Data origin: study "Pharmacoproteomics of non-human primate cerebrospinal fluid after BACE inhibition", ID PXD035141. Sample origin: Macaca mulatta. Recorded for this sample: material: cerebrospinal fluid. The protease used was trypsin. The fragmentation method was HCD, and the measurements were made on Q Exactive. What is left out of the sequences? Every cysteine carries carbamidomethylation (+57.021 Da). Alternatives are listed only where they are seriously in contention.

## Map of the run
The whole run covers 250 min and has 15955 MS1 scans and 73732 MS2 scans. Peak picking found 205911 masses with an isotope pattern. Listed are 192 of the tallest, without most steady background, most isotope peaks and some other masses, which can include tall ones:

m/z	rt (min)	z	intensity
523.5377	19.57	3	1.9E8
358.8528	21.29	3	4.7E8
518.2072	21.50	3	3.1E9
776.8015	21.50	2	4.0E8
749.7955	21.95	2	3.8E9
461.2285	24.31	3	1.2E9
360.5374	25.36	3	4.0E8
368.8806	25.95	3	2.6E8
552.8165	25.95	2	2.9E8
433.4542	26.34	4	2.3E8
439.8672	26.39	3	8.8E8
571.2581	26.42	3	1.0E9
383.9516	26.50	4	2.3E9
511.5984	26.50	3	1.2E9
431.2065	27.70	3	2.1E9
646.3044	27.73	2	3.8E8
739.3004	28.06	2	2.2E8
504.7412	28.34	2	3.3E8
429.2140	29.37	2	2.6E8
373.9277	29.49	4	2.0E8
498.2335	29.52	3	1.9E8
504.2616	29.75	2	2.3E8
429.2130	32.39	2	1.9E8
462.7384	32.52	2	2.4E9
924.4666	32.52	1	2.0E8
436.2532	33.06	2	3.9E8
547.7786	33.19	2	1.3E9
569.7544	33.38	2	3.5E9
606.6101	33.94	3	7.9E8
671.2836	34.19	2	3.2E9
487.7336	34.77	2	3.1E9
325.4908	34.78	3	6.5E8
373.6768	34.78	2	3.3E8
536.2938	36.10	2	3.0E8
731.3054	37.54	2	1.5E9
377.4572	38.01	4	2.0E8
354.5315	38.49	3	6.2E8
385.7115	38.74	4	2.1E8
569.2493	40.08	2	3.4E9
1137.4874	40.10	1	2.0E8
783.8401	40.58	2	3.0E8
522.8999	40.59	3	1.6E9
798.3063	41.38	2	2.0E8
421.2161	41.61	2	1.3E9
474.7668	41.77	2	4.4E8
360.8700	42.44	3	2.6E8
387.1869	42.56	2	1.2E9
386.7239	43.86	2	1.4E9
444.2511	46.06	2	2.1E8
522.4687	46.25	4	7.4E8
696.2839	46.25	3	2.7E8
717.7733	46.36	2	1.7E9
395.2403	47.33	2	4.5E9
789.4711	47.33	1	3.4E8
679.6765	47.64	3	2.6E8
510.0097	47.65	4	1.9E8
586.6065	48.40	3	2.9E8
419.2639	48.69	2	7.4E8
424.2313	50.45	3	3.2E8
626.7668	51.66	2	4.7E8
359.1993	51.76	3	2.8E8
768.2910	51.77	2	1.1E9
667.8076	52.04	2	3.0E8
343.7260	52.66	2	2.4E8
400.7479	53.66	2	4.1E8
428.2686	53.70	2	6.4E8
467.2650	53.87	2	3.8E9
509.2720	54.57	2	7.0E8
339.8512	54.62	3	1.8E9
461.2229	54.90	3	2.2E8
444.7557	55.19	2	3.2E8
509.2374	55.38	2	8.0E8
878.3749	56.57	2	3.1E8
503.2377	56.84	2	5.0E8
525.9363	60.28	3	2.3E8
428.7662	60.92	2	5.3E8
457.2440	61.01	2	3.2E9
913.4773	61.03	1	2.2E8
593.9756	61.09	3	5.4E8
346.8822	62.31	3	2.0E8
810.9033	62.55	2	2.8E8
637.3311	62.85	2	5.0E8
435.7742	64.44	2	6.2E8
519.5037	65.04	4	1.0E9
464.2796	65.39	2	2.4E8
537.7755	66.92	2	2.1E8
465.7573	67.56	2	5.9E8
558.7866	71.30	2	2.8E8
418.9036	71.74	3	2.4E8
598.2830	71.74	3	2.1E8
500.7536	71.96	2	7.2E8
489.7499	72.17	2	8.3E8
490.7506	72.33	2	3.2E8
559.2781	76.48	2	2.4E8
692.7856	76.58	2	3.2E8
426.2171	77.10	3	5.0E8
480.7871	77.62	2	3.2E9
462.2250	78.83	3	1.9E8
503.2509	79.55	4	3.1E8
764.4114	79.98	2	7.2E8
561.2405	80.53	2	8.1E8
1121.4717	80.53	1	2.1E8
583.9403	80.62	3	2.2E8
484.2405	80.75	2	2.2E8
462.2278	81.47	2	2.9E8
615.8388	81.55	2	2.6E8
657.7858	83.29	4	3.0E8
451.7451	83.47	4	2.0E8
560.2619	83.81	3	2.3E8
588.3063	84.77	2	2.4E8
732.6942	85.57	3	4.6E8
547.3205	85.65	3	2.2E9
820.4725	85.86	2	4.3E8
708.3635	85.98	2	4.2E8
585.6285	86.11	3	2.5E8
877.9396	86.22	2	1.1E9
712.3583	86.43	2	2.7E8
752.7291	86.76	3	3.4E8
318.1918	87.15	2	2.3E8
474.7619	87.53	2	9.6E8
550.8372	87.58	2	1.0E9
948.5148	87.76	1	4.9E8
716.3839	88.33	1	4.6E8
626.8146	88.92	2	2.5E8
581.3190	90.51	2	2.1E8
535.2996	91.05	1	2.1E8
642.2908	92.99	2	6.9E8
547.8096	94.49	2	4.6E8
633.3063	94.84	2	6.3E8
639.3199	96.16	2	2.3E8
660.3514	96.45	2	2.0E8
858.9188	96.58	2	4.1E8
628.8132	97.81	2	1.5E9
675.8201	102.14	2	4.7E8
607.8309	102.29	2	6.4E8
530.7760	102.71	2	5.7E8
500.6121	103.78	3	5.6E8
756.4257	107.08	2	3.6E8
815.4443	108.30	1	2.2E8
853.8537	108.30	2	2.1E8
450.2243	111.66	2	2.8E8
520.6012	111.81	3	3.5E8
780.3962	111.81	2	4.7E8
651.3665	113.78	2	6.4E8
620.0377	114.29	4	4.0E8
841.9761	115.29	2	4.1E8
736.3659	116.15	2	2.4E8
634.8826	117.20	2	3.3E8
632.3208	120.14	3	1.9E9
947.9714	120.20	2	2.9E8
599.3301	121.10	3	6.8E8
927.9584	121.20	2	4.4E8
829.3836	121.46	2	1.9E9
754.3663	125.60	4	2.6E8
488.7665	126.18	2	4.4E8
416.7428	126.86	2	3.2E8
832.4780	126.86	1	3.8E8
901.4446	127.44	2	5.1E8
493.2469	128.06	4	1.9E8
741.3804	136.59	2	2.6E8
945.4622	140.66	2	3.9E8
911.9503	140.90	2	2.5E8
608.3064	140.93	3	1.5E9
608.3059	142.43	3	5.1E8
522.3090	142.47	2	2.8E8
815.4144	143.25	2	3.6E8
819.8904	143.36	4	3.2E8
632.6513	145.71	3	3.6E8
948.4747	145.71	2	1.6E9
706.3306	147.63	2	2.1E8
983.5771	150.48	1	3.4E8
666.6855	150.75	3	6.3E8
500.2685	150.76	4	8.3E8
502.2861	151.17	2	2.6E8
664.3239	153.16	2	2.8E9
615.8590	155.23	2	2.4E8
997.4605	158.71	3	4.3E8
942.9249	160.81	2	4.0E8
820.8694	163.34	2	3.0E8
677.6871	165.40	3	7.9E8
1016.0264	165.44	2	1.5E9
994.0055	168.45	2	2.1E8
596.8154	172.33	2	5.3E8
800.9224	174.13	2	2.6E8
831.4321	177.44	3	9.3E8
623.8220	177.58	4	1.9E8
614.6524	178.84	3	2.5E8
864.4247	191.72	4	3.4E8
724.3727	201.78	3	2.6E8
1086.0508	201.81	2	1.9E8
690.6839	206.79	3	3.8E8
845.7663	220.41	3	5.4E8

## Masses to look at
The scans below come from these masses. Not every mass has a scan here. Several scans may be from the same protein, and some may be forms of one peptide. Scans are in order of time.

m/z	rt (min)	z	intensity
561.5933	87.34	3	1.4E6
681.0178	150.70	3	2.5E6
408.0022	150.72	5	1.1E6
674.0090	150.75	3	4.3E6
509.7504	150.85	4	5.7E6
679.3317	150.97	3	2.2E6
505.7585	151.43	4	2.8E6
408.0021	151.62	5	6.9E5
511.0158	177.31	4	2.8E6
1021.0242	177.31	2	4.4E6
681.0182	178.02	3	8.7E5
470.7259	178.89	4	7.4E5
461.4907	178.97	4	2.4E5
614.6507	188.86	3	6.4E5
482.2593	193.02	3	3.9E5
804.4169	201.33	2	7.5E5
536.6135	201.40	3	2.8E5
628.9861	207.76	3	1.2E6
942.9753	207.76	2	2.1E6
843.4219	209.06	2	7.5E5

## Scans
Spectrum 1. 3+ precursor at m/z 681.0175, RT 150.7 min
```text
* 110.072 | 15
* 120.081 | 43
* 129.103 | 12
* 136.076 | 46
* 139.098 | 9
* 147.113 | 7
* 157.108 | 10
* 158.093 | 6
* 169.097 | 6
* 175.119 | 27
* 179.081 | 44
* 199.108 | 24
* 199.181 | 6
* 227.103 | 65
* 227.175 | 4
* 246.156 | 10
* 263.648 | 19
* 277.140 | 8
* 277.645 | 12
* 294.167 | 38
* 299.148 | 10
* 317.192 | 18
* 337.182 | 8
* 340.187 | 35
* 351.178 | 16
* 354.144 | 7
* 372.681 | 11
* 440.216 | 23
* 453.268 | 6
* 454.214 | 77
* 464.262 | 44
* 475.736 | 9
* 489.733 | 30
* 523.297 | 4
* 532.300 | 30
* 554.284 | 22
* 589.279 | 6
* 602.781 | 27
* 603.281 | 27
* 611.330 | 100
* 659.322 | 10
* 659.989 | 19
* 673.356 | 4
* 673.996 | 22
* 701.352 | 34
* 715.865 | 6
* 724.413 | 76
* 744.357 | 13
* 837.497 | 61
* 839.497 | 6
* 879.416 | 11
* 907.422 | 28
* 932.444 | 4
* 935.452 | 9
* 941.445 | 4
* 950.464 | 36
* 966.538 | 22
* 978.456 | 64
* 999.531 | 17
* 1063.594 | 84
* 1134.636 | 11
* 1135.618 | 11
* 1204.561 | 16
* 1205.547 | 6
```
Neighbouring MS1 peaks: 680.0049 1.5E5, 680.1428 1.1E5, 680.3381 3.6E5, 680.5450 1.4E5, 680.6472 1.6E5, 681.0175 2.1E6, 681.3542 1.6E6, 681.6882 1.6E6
Ion assignments: none
Matches: no confident match

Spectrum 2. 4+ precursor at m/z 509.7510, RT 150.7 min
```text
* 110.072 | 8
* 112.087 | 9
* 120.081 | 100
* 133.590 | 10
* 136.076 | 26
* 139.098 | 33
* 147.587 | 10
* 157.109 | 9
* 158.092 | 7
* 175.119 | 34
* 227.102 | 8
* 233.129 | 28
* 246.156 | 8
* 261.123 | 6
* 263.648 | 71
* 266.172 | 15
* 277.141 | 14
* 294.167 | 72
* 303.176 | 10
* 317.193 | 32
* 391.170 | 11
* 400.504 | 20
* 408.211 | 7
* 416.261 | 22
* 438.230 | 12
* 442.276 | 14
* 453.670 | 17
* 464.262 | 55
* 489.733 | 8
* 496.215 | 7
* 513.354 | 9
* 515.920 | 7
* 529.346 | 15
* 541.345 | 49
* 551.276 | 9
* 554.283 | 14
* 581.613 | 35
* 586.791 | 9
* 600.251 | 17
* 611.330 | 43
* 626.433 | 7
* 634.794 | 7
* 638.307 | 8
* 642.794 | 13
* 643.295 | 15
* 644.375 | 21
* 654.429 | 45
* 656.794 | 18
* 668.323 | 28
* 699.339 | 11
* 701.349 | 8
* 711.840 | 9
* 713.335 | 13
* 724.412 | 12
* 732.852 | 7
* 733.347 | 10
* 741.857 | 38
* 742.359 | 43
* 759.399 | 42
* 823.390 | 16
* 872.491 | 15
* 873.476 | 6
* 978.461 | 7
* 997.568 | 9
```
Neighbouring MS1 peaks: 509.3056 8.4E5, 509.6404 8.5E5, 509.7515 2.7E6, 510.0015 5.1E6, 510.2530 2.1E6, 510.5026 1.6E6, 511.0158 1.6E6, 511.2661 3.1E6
Ion assignments:
* 175.119 = y1 +R
* 246.156 = y2 +A
* 317.193 = y3 +A
* 464.262 = y4 +F
* 611.330 = y5 +F
* 724.412 = y6 +L
* 551.276 = y9 2+ +PE[+37.9469]L
* 586.791 = y10 2+ +A
* 668.323 = y11 2+ +Y
* 741.857 = y12 2+ +F
* 823.390 = y13 2+ +Y
* 294.167 = b2 +RH
* 147.587 = b2 2+
* 554.283 = b4 +PY
* 701.349 = b5 +F
* 600.251 = b9 2+
* 400.504 = b9 3+
* 656.794 = b10 2+ +L
* 713.335 = b11 2+ +L
* 157.109 = y1-H2O
* 158.092 = y1-NH3
* 732.852 = y12-H2O 2+
* 733.347 = y12-NH3 2+
* 277.141 = b2-NH3
* 266.172 = a2
* 233.129 = internal PY-CO
* 261.123 = internal PY
* 110.072 = immonium H
* 112.087 = immonium R-NH3
* 120.081 = immonium F
* 136.076 = immonium Y
* 742.359 = y12 2+ isotope
Matches: {"RHPYFYAPELLFFAAR with a calcium ion in place of two protons (+37.947 Da) (unlocalised)": "90%"}

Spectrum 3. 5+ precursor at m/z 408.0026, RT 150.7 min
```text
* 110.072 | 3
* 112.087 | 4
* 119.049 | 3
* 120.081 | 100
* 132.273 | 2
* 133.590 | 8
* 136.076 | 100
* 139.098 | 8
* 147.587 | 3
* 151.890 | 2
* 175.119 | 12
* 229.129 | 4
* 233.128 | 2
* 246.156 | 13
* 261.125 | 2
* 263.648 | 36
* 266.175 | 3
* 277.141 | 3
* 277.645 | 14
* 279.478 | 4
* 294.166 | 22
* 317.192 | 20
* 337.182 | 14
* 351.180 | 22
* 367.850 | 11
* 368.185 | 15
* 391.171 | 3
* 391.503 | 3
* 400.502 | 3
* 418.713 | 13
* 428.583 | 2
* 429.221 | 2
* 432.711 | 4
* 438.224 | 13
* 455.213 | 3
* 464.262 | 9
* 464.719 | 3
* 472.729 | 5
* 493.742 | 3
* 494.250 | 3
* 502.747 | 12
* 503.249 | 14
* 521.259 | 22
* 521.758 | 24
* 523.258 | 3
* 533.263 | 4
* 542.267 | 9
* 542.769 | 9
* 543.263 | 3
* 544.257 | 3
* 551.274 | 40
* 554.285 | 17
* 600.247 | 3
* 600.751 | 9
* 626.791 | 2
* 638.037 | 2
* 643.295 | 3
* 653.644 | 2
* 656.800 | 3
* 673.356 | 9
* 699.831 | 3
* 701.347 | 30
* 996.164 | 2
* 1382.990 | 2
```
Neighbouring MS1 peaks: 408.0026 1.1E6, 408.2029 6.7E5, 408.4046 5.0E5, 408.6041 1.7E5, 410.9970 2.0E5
The same neutral mass as scan 2, in a different charge state and at about the same time. Recurring here: scan 2's b9 2+, b9 3+, b10 2+, y1, y2, y3, y4 and y9 2+.
Ion assignments:
* 175.119 = y1 +R
* 246.156 = y2 +A
* 317.192 = y3 +A
* 464.262 = y4 +F
* 502.747 = y8 2+
* 551.274 = y9 2+ +P
* 294.166 = b2 +RH
* 147.587 = b2 2+
* 554.285 = b4 +PY
* 277.645 = b4 2+
* 701.347 = b5 +F
* 351.180 = b5 2+
* 432.711 = b6 2+ +Y
* 600.247 = b9 2+ +APE[+37.9469]
* 400.502 = b9 3+
* 656.800 = b10 2+ +L
* 229.129 = y2-NH3
* 493.742 = y8-H2O 2+
* 542.267 = y9-H2O 2+
* 277.141 = b2-NH3
* 266.175 = a2
* 673.356 = a5
* 233.128 = internal PY-CO
* 261.125 = internal PY
* 110.072 = immonium H
* 112.087 = immonium R-NH3
* 120.081 = immonium F
* 136.076 = immonium Y
* 503.249 = y8 2+ isotope
* 542.769 = y9-H2O 2+ isotope
Matches: {"RHPYFYAPELLFFAAR, carrying a calcium ion in place of two protons (+37.947 Da) at an undetermined site": "90%"}

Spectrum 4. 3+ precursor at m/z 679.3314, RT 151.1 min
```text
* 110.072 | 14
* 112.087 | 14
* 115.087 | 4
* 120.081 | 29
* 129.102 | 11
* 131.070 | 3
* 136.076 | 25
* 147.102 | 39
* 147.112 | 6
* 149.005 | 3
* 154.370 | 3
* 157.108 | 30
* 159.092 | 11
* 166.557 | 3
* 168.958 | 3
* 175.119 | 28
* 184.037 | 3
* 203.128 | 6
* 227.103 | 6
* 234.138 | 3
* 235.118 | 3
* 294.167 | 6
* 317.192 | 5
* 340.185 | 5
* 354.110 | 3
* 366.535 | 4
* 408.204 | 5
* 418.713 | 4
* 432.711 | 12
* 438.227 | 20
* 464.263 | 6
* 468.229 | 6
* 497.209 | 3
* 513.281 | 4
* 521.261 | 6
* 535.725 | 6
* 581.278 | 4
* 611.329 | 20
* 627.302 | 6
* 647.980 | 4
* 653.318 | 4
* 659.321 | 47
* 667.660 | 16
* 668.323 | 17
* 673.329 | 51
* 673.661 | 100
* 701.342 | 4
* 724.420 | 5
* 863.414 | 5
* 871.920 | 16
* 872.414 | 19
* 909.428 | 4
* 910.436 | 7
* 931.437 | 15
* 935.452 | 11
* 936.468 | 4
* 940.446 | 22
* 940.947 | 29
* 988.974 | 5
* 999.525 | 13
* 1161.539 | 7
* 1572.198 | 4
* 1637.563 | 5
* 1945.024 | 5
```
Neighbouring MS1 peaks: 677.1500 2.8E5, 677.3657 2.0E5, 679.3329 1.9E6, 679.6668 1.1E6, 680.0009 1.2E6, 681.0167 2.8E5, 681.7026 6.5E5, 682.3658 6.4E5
Same neutral mass and time as scan 2, whose b2, b5, y3, y4, y5, y6 and y11 2+ recur. So this is probably the same peptide, though this scan can't settle it alone.
Ion assignments: none
Matches: none found

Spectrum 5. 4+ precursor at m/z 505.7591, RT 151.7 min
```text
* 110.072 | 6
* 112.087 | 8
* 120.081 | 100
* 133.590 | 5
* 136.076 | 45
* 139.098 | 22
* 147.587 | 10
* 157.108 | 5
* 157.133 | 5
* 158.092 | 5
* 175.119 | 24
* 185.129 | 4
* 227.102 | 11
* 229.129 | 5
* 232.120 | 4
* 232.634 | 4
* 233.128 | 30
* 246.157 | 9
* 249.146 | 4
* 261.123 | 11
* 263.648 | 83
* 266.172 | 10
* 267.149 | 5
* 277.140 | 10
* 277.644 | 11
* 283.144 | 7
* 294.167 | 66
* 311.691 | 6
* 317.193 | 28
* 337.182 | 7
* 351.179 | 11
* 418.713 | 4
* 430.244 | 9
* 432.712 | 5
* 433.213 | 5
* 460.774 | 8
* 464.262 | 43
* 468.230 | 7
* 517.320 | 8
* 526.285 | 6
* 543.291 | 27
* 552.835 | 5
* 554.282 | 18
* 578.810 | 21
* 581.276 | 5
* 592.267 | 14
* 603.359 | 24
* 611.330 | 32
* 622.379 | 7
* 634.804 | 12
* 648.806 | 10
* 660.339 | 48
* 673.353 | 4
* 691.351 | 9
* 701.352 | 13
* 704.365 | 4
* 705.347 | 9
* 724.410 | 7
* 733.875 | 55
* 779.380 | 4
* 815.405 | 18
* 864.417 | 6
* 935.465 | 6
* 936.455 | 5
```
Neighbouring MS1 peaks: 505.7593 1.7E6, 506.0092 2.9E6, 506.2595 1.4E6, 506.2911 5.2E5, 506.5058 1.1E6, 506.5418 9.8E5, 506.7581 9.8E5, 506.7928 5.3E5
Compared with scan 2, the neutral mass is about 15.97 Da lighter. Recurring here: that scan's b4, b5, y1, y2, y3, y4, y5 and y6. Shifted by that mass, divided by the ion's charge: that scan's b9 2+ to 592.267, b10 2+ to 648.806, b11 2+ to 705.347, y9 2+ to 543.291, y10 2+ to 578.810.
Ion assignments:
* 175.119 = y1 +R
* 246.157 = y2 +A
* 317.193 = y3 +A
* 464.262 = y4 +F
* 232.634 = y4 2+
* 611.330 = y5 +F
* 724.410 = y6 +L
* 543.291 = y9 2+ +PE[+21.9819]L
* 578.810 = y10 2+ +A
* 660.339 = y11 2+ +Y
* 733.875 = y12 2+ +F
* 815.405 = y13 2+ +Y
* 294.167 = b2 +RH
* 147.587 = b2 2+
* 554.282 = b4 +PY
* 277.644 = b4 2+
* 701.352 = b5 +F
* 351.179 = b5 2+
* 864.417 = b6 +Y
* 432.712 = b6 2+
* 468.230 = b7 2+ +A
* 592.267 = b9 2+ +PE[+21.9819]
* 648.806 = b10 2+ +L
* 705.347 = b11 2+ +L
* 157.108 = y1-H2O
* 158.092 = y1-NH3
* 229.129 = y2-NH3
* 277.140 = b2-NH3
* 266.172 = a2
* 526.285 = a4
* 673.353 = a5
* 233.128 = internal PY-CO
* 261.123 = internal PY
* 110.072 = immonium H
* 112.087 = immonium R-NH3
* 120.081 = immonium F
* 136.076 = immonium Y
* 433.213 = b6 2+ isotope
Matches: {"RHPYFYAPELLFFAAR with a sodium ion in place of a proton (+21.982 Da) (unlocalised)": "90%"}

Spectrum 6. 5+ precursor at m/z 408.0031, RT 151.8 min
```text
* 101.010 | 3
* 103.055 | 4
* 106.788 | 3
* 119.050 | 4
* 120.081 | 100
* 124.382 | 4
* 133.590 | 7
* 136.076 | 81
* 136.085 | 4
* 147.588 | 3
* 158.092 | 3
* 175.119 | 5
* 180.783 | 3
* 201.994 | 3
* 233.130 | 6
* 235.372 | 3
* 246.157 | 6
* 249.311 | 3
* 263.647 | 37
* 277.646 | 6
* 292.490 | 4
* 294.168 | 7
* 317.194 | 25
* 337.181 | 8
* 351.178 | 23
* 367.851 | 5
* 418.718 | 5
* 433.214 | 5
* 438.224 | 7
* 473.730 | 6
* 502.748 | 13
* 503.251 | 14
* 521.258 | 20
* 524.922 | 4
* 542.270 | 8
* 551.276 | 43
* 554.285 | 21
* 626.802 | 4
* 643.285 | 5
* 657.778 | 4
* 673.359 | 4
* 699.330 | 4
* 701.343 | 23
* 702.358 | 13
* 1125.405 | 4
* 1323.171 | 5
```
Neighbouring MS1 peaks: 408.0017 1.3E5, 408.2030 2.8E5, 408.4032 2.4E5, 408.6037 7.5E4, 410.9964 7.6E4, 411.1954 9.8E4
The same precursor as scan 3. The peaks in common include scan 3's b4, b4 2+, b5 2+, y1, y2, y3, y8 2+ and y9 2+.
Ion assignments:
* 175.119 = y1 +R
* 246.157 = y2 +A
* 317.194 = y3 +A
* 502.748 = y8 2+
* 551.276 = y9 2+ +P
* 294.168 = b2 +RH
* 147.588 = b2 2+
* 554.285 = b4 +PY
* 277.646 = b4 2+
* 351.178 = b5 2+ +F
* 158.092 = y1-NH3
* 542.270 = y9-H2O 2+
* 120.081 = immonium F
* 136.076 = immonium Y
* 503.251 = y8 2+ isotope
Matches: {"RHPYFYAPELLFFAAR with a calcium ion in place of two protons (+37.947 Da); the site is not settled": "90%"}

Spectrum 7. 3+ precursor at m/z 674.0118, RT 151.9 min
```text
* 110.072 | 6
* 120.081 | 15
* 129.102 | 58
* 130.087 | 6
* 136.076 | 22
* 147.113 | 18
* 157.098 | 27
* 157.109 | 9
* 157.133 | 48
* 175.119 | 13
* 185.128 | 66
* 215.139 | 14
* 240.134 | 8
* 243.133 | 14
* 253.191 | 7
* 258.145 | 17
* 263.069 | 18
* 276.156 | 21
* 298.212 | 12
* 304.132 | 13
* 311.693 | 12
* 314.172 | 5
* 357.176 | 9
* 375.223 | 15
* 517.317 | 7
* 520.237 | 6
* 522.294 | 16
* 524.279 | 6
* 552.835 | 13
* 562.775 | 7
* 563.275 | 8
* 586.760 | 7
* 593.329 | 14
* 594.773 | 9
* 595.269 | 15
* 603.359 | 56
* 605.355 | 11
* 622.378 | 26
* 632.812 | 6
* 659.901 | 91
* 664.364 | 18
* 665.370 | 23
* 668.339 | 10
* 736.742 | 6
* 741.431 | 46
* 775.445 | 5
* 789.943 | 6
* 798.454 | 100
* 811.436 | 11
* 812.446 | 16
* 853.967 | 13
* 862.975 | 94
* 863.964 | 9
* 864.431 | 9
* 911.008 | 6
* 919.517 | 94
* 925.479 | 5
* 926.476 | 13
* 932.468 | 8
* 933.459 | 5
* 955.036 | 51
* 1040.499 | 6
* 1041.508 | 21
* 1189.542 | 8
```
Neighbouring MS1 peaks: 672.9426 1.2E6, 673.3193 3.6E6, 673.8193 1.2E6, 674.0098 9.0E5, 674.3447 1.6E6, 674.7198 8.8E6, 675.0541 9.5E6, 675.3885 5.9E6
Ion assignments: none
Matches: unassigned

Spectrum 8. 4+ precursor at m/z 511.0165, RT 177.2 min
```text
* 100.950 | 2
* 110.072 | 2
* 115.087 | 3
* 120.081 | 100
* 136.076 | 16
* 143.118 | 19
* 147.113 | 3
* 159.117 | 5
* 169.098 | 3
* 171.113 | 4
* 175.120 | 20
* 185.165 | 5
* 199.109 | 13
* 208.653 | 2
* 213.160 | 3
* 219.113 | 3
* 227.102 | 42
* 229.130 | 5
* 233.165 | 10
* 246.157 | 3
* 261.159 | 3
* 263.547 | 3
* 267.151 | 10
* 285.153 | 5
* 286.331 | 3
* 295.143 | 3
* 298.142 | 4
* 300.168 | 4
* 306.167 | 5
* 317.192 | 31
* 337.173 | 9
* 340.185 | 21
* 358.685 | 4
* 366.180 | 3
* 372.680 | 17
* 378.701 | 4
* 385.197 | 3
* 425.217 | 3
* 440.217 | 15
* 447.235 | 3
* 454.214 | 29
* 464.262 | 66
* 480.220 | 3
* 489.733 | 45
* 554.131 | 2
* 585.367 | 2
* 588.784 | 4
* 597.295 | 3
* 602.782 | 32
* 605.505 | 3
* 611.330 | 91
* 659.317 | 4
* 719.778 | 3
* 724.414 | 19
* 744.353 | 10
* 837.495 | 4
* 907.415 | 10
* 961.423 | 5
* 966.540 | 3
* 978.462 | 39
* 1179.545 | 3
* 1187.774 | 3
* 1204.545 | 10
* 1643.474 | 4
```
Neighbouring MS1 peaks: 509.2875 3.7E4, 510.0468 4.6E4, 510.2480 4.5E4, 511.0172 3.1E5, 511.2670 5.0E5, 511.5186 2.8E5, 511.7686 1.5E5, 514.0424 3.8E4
Relative to scan 6, the neutral mass is about 5.06 Da heavier. Recurring here: that scan's y1, y2 and y3.
Ion assignments:
* 175.120 = y1 +R
* 246.157 = y2 +A
* 317.192 = y3 +A
* 464.262 = y4 +F
* 611.330 = y5 +F
* 306.167 = y5 2+
* 724.414 = y6 +L
* 837.495 = y7 +L
* 966.540 = y8 +E
* 337.173 = b2 +[+43.0058]-RH
* 597.295 = b4 +PY
* 744.353 = b5 +F
* 372.680 = b5 2+
* 907.415 = b6 +Y
* 454.214 = b6 2+
* 978.462 = b7 +A
* 489.733 = b7 2+
* 1204.545 = b9 +PE
* 602.782 = b9 2+
* 659.317 = b10 2+ +L
* 229.130 = y2-NH3
* 300.168 = y3-NH3
* 447.235 = y4-NH3
* 961.423 = b7-NH3
* 169.098 = internal AP
* 199.109 = internal PE-CO
* 219.113 = internal FA
* 227.102 = internal PE
* 233.165 = internal LF-CO
* 261.159 = internal LF
* 267.151 = internal FF-CO
* 295.143 = internal FF
* 298.142 = internal APE
* 340.185 = internal PEL
* 366.180 = internal FFA
* 110.072 = immonium H
* 120.081 = immonium F
* 136.076 = immonium Y
Matches: {"[+43.0058]-RHPYFYAPELLFFAAR": "85%"}

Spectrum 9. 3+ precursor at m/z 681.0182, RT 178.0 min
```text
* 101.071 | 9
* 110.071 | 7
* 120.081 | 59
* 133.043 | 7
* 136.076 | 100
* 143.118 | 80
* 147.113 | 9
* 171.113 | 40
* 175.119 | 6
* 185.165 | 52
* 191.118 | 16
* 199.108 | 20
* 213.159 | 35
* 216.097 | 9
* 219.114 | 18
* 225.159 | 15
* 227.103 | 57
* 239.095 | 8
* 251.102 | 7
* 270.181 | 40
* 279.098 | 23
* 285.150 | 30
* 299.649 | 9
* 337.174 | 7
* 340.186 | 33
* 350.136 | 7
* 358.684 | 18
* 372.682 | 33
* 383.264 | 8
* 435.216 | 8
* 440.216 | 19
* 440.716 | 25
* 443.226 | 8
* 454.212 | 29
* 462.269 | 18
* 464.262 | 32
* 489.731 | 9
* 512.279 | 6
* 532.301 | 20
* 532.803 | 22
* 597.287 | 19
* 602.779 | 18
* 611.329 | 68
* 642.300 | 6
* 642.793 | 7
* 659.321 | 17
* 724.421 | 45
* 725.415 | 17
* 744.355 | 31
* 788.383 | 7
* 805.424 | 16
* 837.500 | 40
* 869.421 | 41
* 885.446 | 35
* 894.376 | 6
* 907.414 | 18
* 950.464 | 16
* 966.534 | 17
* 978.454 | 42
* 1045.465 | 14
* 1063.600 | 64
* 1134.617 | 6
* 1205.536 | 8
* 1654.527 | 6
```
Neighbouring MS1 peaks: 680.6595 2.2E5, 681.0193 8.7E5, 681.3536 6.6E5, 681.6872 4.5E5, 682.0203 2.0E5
The same neutral mass as scan 8, at another charge. Shared peaks include scan 8's b9 2+, b10 2+, y1, y4, y5, y6, y7 and y8.
Ion assignments:
* 175.119 = y1 +R
* 464.262 = y4 +FAA
* 611.329 = y5 +F
* 724.421 = y6 +L
* 837.500 = y7 +L
* 966.534 = y8 +E
* 1063.600 = y9 +P
* 532.301 = y9 2+
* 1134.617 = y10 +A
* 337.174 = b2 +[+43.0058]-RH
* 597.287 = b4 +PY
* 744.355 = b5 +F
* 372.682 = b5 2+
* 907.414 = b6 +Y
* 454.212 = b6 2+
* 978.454 = b7 +A
* 489.731 = b7 2+
* 602.779 = b9 2+ +PE
* 659.321 = b10 2+ +L
* 950.464 = a7
* 191.118 = internal FA-CO
* 199.108 = internal PE-CO
* 219.114 = internal FA
* 227.103 = internal PE
* 340.186 = internal PEL
* 110.071 = immonium H
* 120.081 = immonium F
* 136.076 = immonium Y
* 532.803 = y9 2+ isotope
Matches: {"[+43.0058]-RHPYFYAPELLFFAAR": "70%"}

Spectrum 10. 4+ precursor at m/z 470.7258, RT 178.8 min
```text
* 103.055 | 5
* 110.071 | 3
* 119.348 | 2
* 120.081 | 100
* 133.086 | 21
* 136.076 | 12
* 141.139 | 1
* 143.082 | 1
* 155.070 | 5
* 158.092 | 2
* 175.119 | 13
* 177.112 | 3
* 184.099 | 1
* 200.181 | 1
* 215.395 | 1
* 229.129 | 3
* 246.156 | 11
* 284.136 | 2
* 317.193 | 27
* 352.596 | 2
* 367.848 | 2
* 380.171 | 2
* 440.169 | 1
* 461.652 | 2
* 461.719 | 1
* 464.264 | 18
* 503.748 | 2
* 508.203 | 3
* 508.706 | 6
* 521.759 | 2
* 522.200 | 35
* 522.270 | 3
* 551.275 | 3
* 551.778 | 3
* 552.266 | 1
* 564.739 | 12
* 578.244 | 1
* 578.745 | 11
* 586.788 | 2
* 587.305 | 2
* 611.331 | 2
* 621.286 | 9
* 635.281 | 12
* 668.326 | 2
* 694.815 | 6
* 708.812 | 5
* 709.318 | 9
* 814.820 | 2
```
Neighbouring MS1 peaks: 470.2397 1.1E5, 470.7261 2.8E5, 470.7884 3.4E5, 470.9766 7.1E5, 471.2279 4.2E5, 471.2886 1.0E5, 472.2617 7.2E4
Against scan 2, the neutral mass is about 156.10 Da lighter. Shared peaks include that scan's y1, y2, y3, y4, y5, y9 2+, y10 2+ and y11 2+. Moved by the same mass, divided by the ion's charge: scan 2's b9 2+ to 522.200 (b8 2+ here), b10 2+ to 578.745 (b9 2+ here), b11 2+ to 635.281 (b10 2+ here).
Ion assignments:
* 175.119 = y1 +R
* 246.156 = y2 +A
* 317.193 = y3 +A
* 464.264 = y4 +F
* 611.331 = y5 +F
* 551.275 = y9 2+
* 586.788 = y10 2+ +A
* 668.326 = y11 2+ +Y
* 522.200 = b8 2+
* 578.745 = b9 2+ +L
* 635.281 = b10 2+ +L
* 708.812 = b11 2+ +F
* 158.092 = y1-NH3
* 229.129 = y2-NH3
* 380.171 = b3-H2O
* 143.082 = internal AA
* 110.071 = immonium H
* 120.081 = immonium F
* 136.076 = immonium Y
* 551.778 = y9 2+ isotope
* 709.318 = b11 2+ isotope
Matches: {"HPYFYAPELLFFAAR and a calcium ion in place of two protons (+37.947 Da), position not fixed by the fragments": "90%"}

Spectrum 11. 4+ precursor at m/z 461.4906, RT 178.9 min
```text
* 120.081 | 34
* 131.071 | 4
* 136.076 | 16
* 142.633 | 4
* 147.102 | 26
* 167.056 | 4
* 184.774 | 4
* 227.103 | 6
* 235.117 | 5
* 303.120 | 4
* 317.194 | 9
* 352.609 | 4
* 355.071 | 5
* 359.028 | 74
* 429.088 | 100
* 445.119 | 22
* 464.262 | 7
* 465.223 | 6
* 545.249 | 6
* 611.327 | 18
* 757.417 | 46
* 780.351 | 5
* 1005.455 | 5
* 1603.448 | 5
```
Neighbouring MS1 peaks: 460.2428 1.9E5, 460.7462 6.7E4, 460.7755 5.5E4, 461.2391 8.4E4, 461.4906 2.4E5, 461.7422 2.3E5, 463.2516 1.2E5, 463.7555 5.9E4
Ion assignments:
* 317.194 = y3 +AAR
* 464.262 = y4 +F
* 611.327 = y5 +F
* 235.117 = b2 +HP
* 545.249 = b4 +YF
* 1005.455 = b8
* 120.081 = immonium F
* 136.076 = immonium Y
Matches: {"HPYFYAPELLFFAAR at M+1": "90%"}

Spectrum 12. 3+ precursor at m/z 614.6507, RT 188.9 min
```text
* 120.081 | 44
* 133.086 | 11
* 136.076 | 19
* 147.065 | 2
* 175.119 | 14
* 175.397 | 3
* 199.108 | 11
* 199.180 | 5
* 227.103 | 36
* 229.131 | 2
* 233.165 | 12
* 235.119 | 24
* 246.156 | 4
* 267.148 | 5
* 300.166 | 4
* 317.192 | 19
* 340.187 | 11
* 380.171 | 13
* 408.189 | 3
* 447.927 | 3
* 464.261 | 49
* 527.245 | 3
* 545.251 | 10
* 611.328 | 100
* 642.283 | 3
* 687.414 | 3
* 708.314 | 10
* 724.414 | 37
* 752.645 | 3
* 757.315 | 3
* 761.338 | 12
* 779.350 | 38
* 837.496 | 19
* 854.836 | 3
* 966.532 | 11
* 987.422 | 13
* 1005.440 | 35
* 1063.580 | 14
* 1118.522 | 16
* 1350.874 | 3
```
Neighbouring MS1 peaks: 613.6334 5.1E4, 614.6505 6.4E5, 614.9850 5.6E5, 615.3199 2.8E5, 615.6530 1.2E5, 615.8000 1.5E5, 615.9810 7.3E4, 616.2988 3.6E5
Against scan 10, the neutral mass is about 37.94 Da lighter. Shared peaks include that scan's y1, y2, y3, y4 and y5.
Ion assignments:
* 175.119 = y1 +R
* 246.156 = y2 +A
* 317.192 = y3 +A
* 464.261 = y4 +F
* 611.328 = y5 +F
* 724.414 = y6 +L
* 837.496 = y7 +L
* 966.532 = y8 +E
* 235.119 = b2 +HP
* 545.251 = b4 +YF
* 708.314 = b5 +Y
* 779.350 = b6 +A
* 1005.440 = b8 +PE
* 1118.522 = b9 +L
* 229.131 = y2-NH3
* 300.166 = y3-NH3
* 380.171 = b3-H2O
* 527.245 = b4-H2O
* 761.338 = b6-H2O
* 199.108 = internal PE-CO
* 227.103 = internal PE
* 340.187 = internal PEL
* 408.189 = internal PYF
* 120.081 = immonium F
* 136.076 = immonium Y
Matches: {"HPYFYAPELLFFAAR": "99%"}

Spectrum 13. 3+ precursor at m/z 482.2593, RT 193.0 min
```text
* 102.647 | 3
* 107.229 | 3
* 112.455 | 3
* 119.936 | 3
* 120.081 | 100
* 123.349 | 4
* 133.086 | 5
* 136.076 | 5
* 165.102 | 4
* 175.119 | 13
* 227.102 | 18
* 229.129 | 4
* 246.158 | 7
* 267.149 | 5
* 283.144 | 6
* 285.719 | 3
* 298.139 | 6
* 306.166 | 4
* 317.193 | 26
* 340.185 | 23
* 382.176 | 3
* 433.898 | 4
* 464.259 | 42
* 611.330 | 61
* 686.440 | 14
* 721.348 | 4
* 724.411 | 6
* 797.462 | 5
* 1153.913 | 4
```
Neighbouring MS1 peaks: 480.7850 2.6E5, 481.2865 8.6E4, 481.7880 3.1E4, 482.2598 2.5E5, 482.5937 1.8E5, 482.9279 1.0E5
Compared with scan 12, this peptide measures about 397.17 Da lighter. Shared peaks include that scan's y1, y2, y3, y4, y5 and y6. Moved by the same mass: that scan's b6 to 382.176 (b3 here), b9 to 721.348 (b6 here).
Ion assignments:
* 175.119 = y1 +R
* 246.158 = y2 +A
* 317.193 = y3 +A
* 464.259 = y4 +F
* 611.330 = y5 +F
* 306.166 = y5 2+
* 724.411 = y6 +L
* 382.176 = b3 +FYA
* 721.348 = b6 +PEL
* 229.129 = y2-NH3
* 283.144 = a2
* 227.102 = internal PE
* 298.139 = internal APE
* 340.185 = internal PEL
* 120.081 = immonium F
* 136.076 = immonium Y
Matches: {"FYAPELLFFAAR": "99%"}

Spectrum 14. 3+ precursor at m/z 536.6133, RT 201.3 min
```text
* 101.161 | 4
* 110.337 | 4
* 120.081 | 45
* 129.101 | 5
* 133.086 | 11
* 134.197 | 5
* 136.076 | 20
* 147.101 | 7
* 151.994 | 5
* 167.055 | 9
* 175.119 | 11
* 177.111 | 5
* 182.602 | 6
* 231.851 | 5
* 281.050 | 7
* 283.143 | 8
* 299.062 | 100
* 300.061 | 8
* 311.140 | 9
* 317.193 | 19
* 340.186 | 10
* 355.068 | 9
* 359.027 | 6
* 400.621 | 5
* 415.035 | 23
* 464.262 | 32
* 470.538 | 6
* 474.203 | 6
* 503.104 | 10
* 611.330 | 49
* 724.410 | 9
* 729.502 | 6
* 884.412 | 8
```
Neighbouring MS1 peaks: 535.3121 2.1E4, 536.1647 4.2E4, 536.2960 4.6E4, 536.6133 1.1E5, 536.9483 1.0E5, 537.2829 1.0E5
Relative to scan 13, the neutral mass is about 163.06 Da heavier. The peaks in common include that scan's y1, y3, y4, y5 and y6. Moved by the same mass: that scan's b6 to 884.412 (b7 here).
Ion assignments:
* 175.119 = y1 +R
* 317.193 = y3 +AA
* 464.262 = y4 +F
* 611.330 = y5 +F
* 724.410 = y6 +L
* 311.140 = b2 +YF
* 474.203 = b3 +Y
* 884.412 = b7
* 283.143 = a2
* 340.186 = internal PEL
* 120.081 = immonium F
* 136.076 = immonium Y
Matches: {"YFYAPELLFFAAR": "99%"}

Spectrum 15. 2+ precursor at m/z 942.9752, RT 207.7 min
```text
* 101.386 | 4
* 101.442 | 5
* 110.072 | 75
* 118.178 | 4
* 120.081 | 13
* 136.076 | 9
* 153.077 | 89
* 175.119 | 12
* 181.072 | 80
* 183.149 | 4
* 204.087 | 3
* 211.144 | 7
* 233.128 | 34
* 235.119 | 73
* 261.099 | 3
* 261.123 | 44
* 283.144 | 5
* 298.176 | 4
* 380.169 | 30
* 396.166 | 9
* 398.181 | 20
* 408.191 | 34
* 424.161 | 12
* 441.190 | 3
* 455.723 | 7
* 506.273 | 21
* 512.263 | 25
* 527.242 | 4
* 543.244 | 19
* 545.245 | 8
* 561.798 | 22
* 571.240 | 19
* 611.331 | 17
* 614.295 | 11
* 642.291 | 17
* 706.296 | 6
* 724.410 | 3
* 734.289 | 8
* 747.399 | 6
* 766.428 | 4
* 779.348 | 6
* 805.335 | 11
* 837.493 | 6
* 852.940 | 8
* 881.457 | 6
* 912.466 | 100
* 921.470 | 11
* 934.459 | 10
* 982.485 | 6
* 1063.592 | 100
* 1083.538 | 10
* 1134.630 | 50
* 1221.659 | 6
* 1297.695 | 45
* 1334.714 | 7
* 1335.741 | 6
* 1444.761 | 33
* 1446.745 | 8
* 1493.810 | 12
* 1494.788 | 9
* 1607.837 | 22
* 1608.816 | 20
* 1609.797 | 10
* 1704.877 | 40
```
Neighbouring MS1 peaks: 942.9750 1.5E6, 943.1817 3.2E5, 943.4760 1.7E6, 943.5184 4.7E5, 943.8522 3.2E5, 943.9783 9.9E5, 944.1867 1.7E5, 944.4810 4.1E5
Against scan 12, the neutral mass is about 43.01 Da heavier. Recurring here: that scan's y1, y5, y6 and y7.
Ion assignments:
* 175.119 = y1 +R
* 611.331 = y5
* 724.410 = y6 +L
* 837.493 = y7 +L
* 1063.592 = y9 +PE
* 1134.630 = y10 +A
* 1297.695 = y11 +Y
* 1444.761 = y12 +F
* 1607.837 = y13 +Y
* 1704.877 = y14 +P
* 852.940 = y14 2+
* 181.072 = b1 +[+43.0058]-H
* 441.190 = b3 +PY
* 153.077 = a1
* 934.459 = parent-NH3 2+
* 233.128 = internal PY-CO
* 261.123 = internal PY
* 408.191 = internal PYF
* 642.291 = internal PYFYA
* 110.072 = immonium H
* 120.081 = immonium F
* 136.076 = immonium Y
Matches: {"[+43.0058]-HPYFYAPELLFFAAR": "90%"}

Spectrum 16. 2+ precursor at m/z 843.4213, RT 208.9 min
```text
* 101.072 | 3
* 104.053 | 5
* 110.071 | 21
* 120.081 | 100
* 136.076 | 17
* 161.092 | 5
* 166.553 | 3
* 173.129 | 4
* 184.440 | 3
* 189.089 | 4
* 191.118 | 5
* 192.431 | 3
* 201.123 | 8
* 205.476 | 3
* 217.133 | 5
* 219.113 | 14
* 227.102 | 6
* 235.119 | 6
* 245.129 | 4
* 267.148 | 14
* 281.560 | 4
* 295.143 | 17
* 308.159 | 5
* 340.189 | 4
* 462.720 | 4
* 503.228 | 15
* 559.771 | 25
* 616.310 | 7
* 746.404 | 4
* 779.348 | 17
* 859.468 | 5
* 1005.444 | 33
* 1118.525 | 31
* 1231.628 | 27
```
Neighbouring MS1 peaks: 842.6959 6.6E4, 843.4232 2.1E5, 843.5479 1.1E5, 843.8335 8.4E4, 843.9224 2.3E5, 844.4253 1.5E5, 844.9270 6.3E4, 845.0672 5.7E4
Relative to scan 12, this peptide measures about 156.10 Da lighter. Recurring here: scan 12's b2, b6, b8 and b9. Moved by the same mass: scan 12's y3 to 161.092 (y2 here), y4 to 308.159 (y3 here).
Ion assignments:
* 161.092 = y2 +AA
* 308.159 = y3 +F
* 235.119 = b2 +HP
* 779.348 = b6
* 1005.444 = b8 +PE
* 503.228 = b8 2+
* 1118.525 = b9 +L
* 559.771 = b9 2+
* 1231.628 = b10 +L
* 616.310 = b10 2+
* 191.118 = internal FA-CO
* 219.113 = internal FA
* 227.102 = internal PE
* 267.148 = internal FF-CO
* 295.143 = internal FF
* 340.189 = internal PEL
* 110.071 = immonium H
* 120.081 = immonium F
* 136.076 = immonium Y
Matches: {"HPYFYAPELLFFAA": "99%"}

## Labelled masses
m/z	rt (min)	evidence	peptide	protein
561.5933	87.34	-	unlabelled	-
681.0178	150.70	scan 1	unlabelled	-
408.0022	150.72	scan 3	RHPYFYAPELLFFAAR, carrying a calcium ion in place of two protons (+37.947 Da) at an undetermined site	ALB
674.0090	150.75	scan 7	unlabelled	-
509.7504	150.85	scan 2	RHPYFYAPELLFFAAR plus a calcium ion in place of two protons (+37.947 Da), site not determined	ALB
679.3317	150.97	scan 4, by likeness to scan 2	RHPYFYAPELLFFAAR with a calcium ion in place of two protons (+37.947 Da) (unlocalised)	ALB
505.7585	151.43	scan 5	RHPYFYAPELLFFAAR plus a sodium ion in place of a proton (+21.982 Da), site not determined	ALB
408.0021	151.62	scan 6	RHPYFYAPELLFFAAR plus a calcium ion in place of two protons (+37.947 Da), site not determined	ALB
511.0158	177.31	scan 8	[+43.0058]-RHPYFYAPELLFFAAR	ALB
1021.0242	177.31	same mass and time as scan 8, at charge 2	[+43.0058]-RHPYFYAPELLFFAAR	ALB
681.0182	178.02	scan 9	[+43.0058]-RHPYFYAPELLFFAAR (uncertain)	ALB, if the peptide is right
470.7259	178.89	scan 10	HPYFYAPELLFFAAR with a calcium ion in place of two protons (+37.947 Da) (unlocalised)	ALB
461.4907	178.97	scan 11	HPYFYAPELLFFAAR at M+1	ALB
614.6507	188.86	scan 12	HPYFYAPELLFFAAR	ALB
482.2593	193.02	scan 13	FYAPELLFFAAR	ALB
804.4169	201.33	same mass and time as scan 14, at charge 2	YFYAPELLFFAAR	ALB
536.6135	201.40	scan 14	YFYAPELLFFAAR	ALB
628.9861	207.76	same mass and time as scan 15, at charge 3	[+43.0058]-HPYFYAPELLFFAAR	ALB
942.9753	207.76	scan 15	[+43.0058]-HPYFYAPELLFFAAR	ALB
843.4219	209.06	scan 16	HPYFYAPELLFFAA	ALB

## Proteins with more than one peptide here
- Scans 2, 3, 5, 6, 8, 10, 11, 12, 13, 14, 15 and 16: 5 peptides of Albumin (ALB, Q28522). These scans cover residues 161-176 of its 600 residues. Scan 9 may belong here too.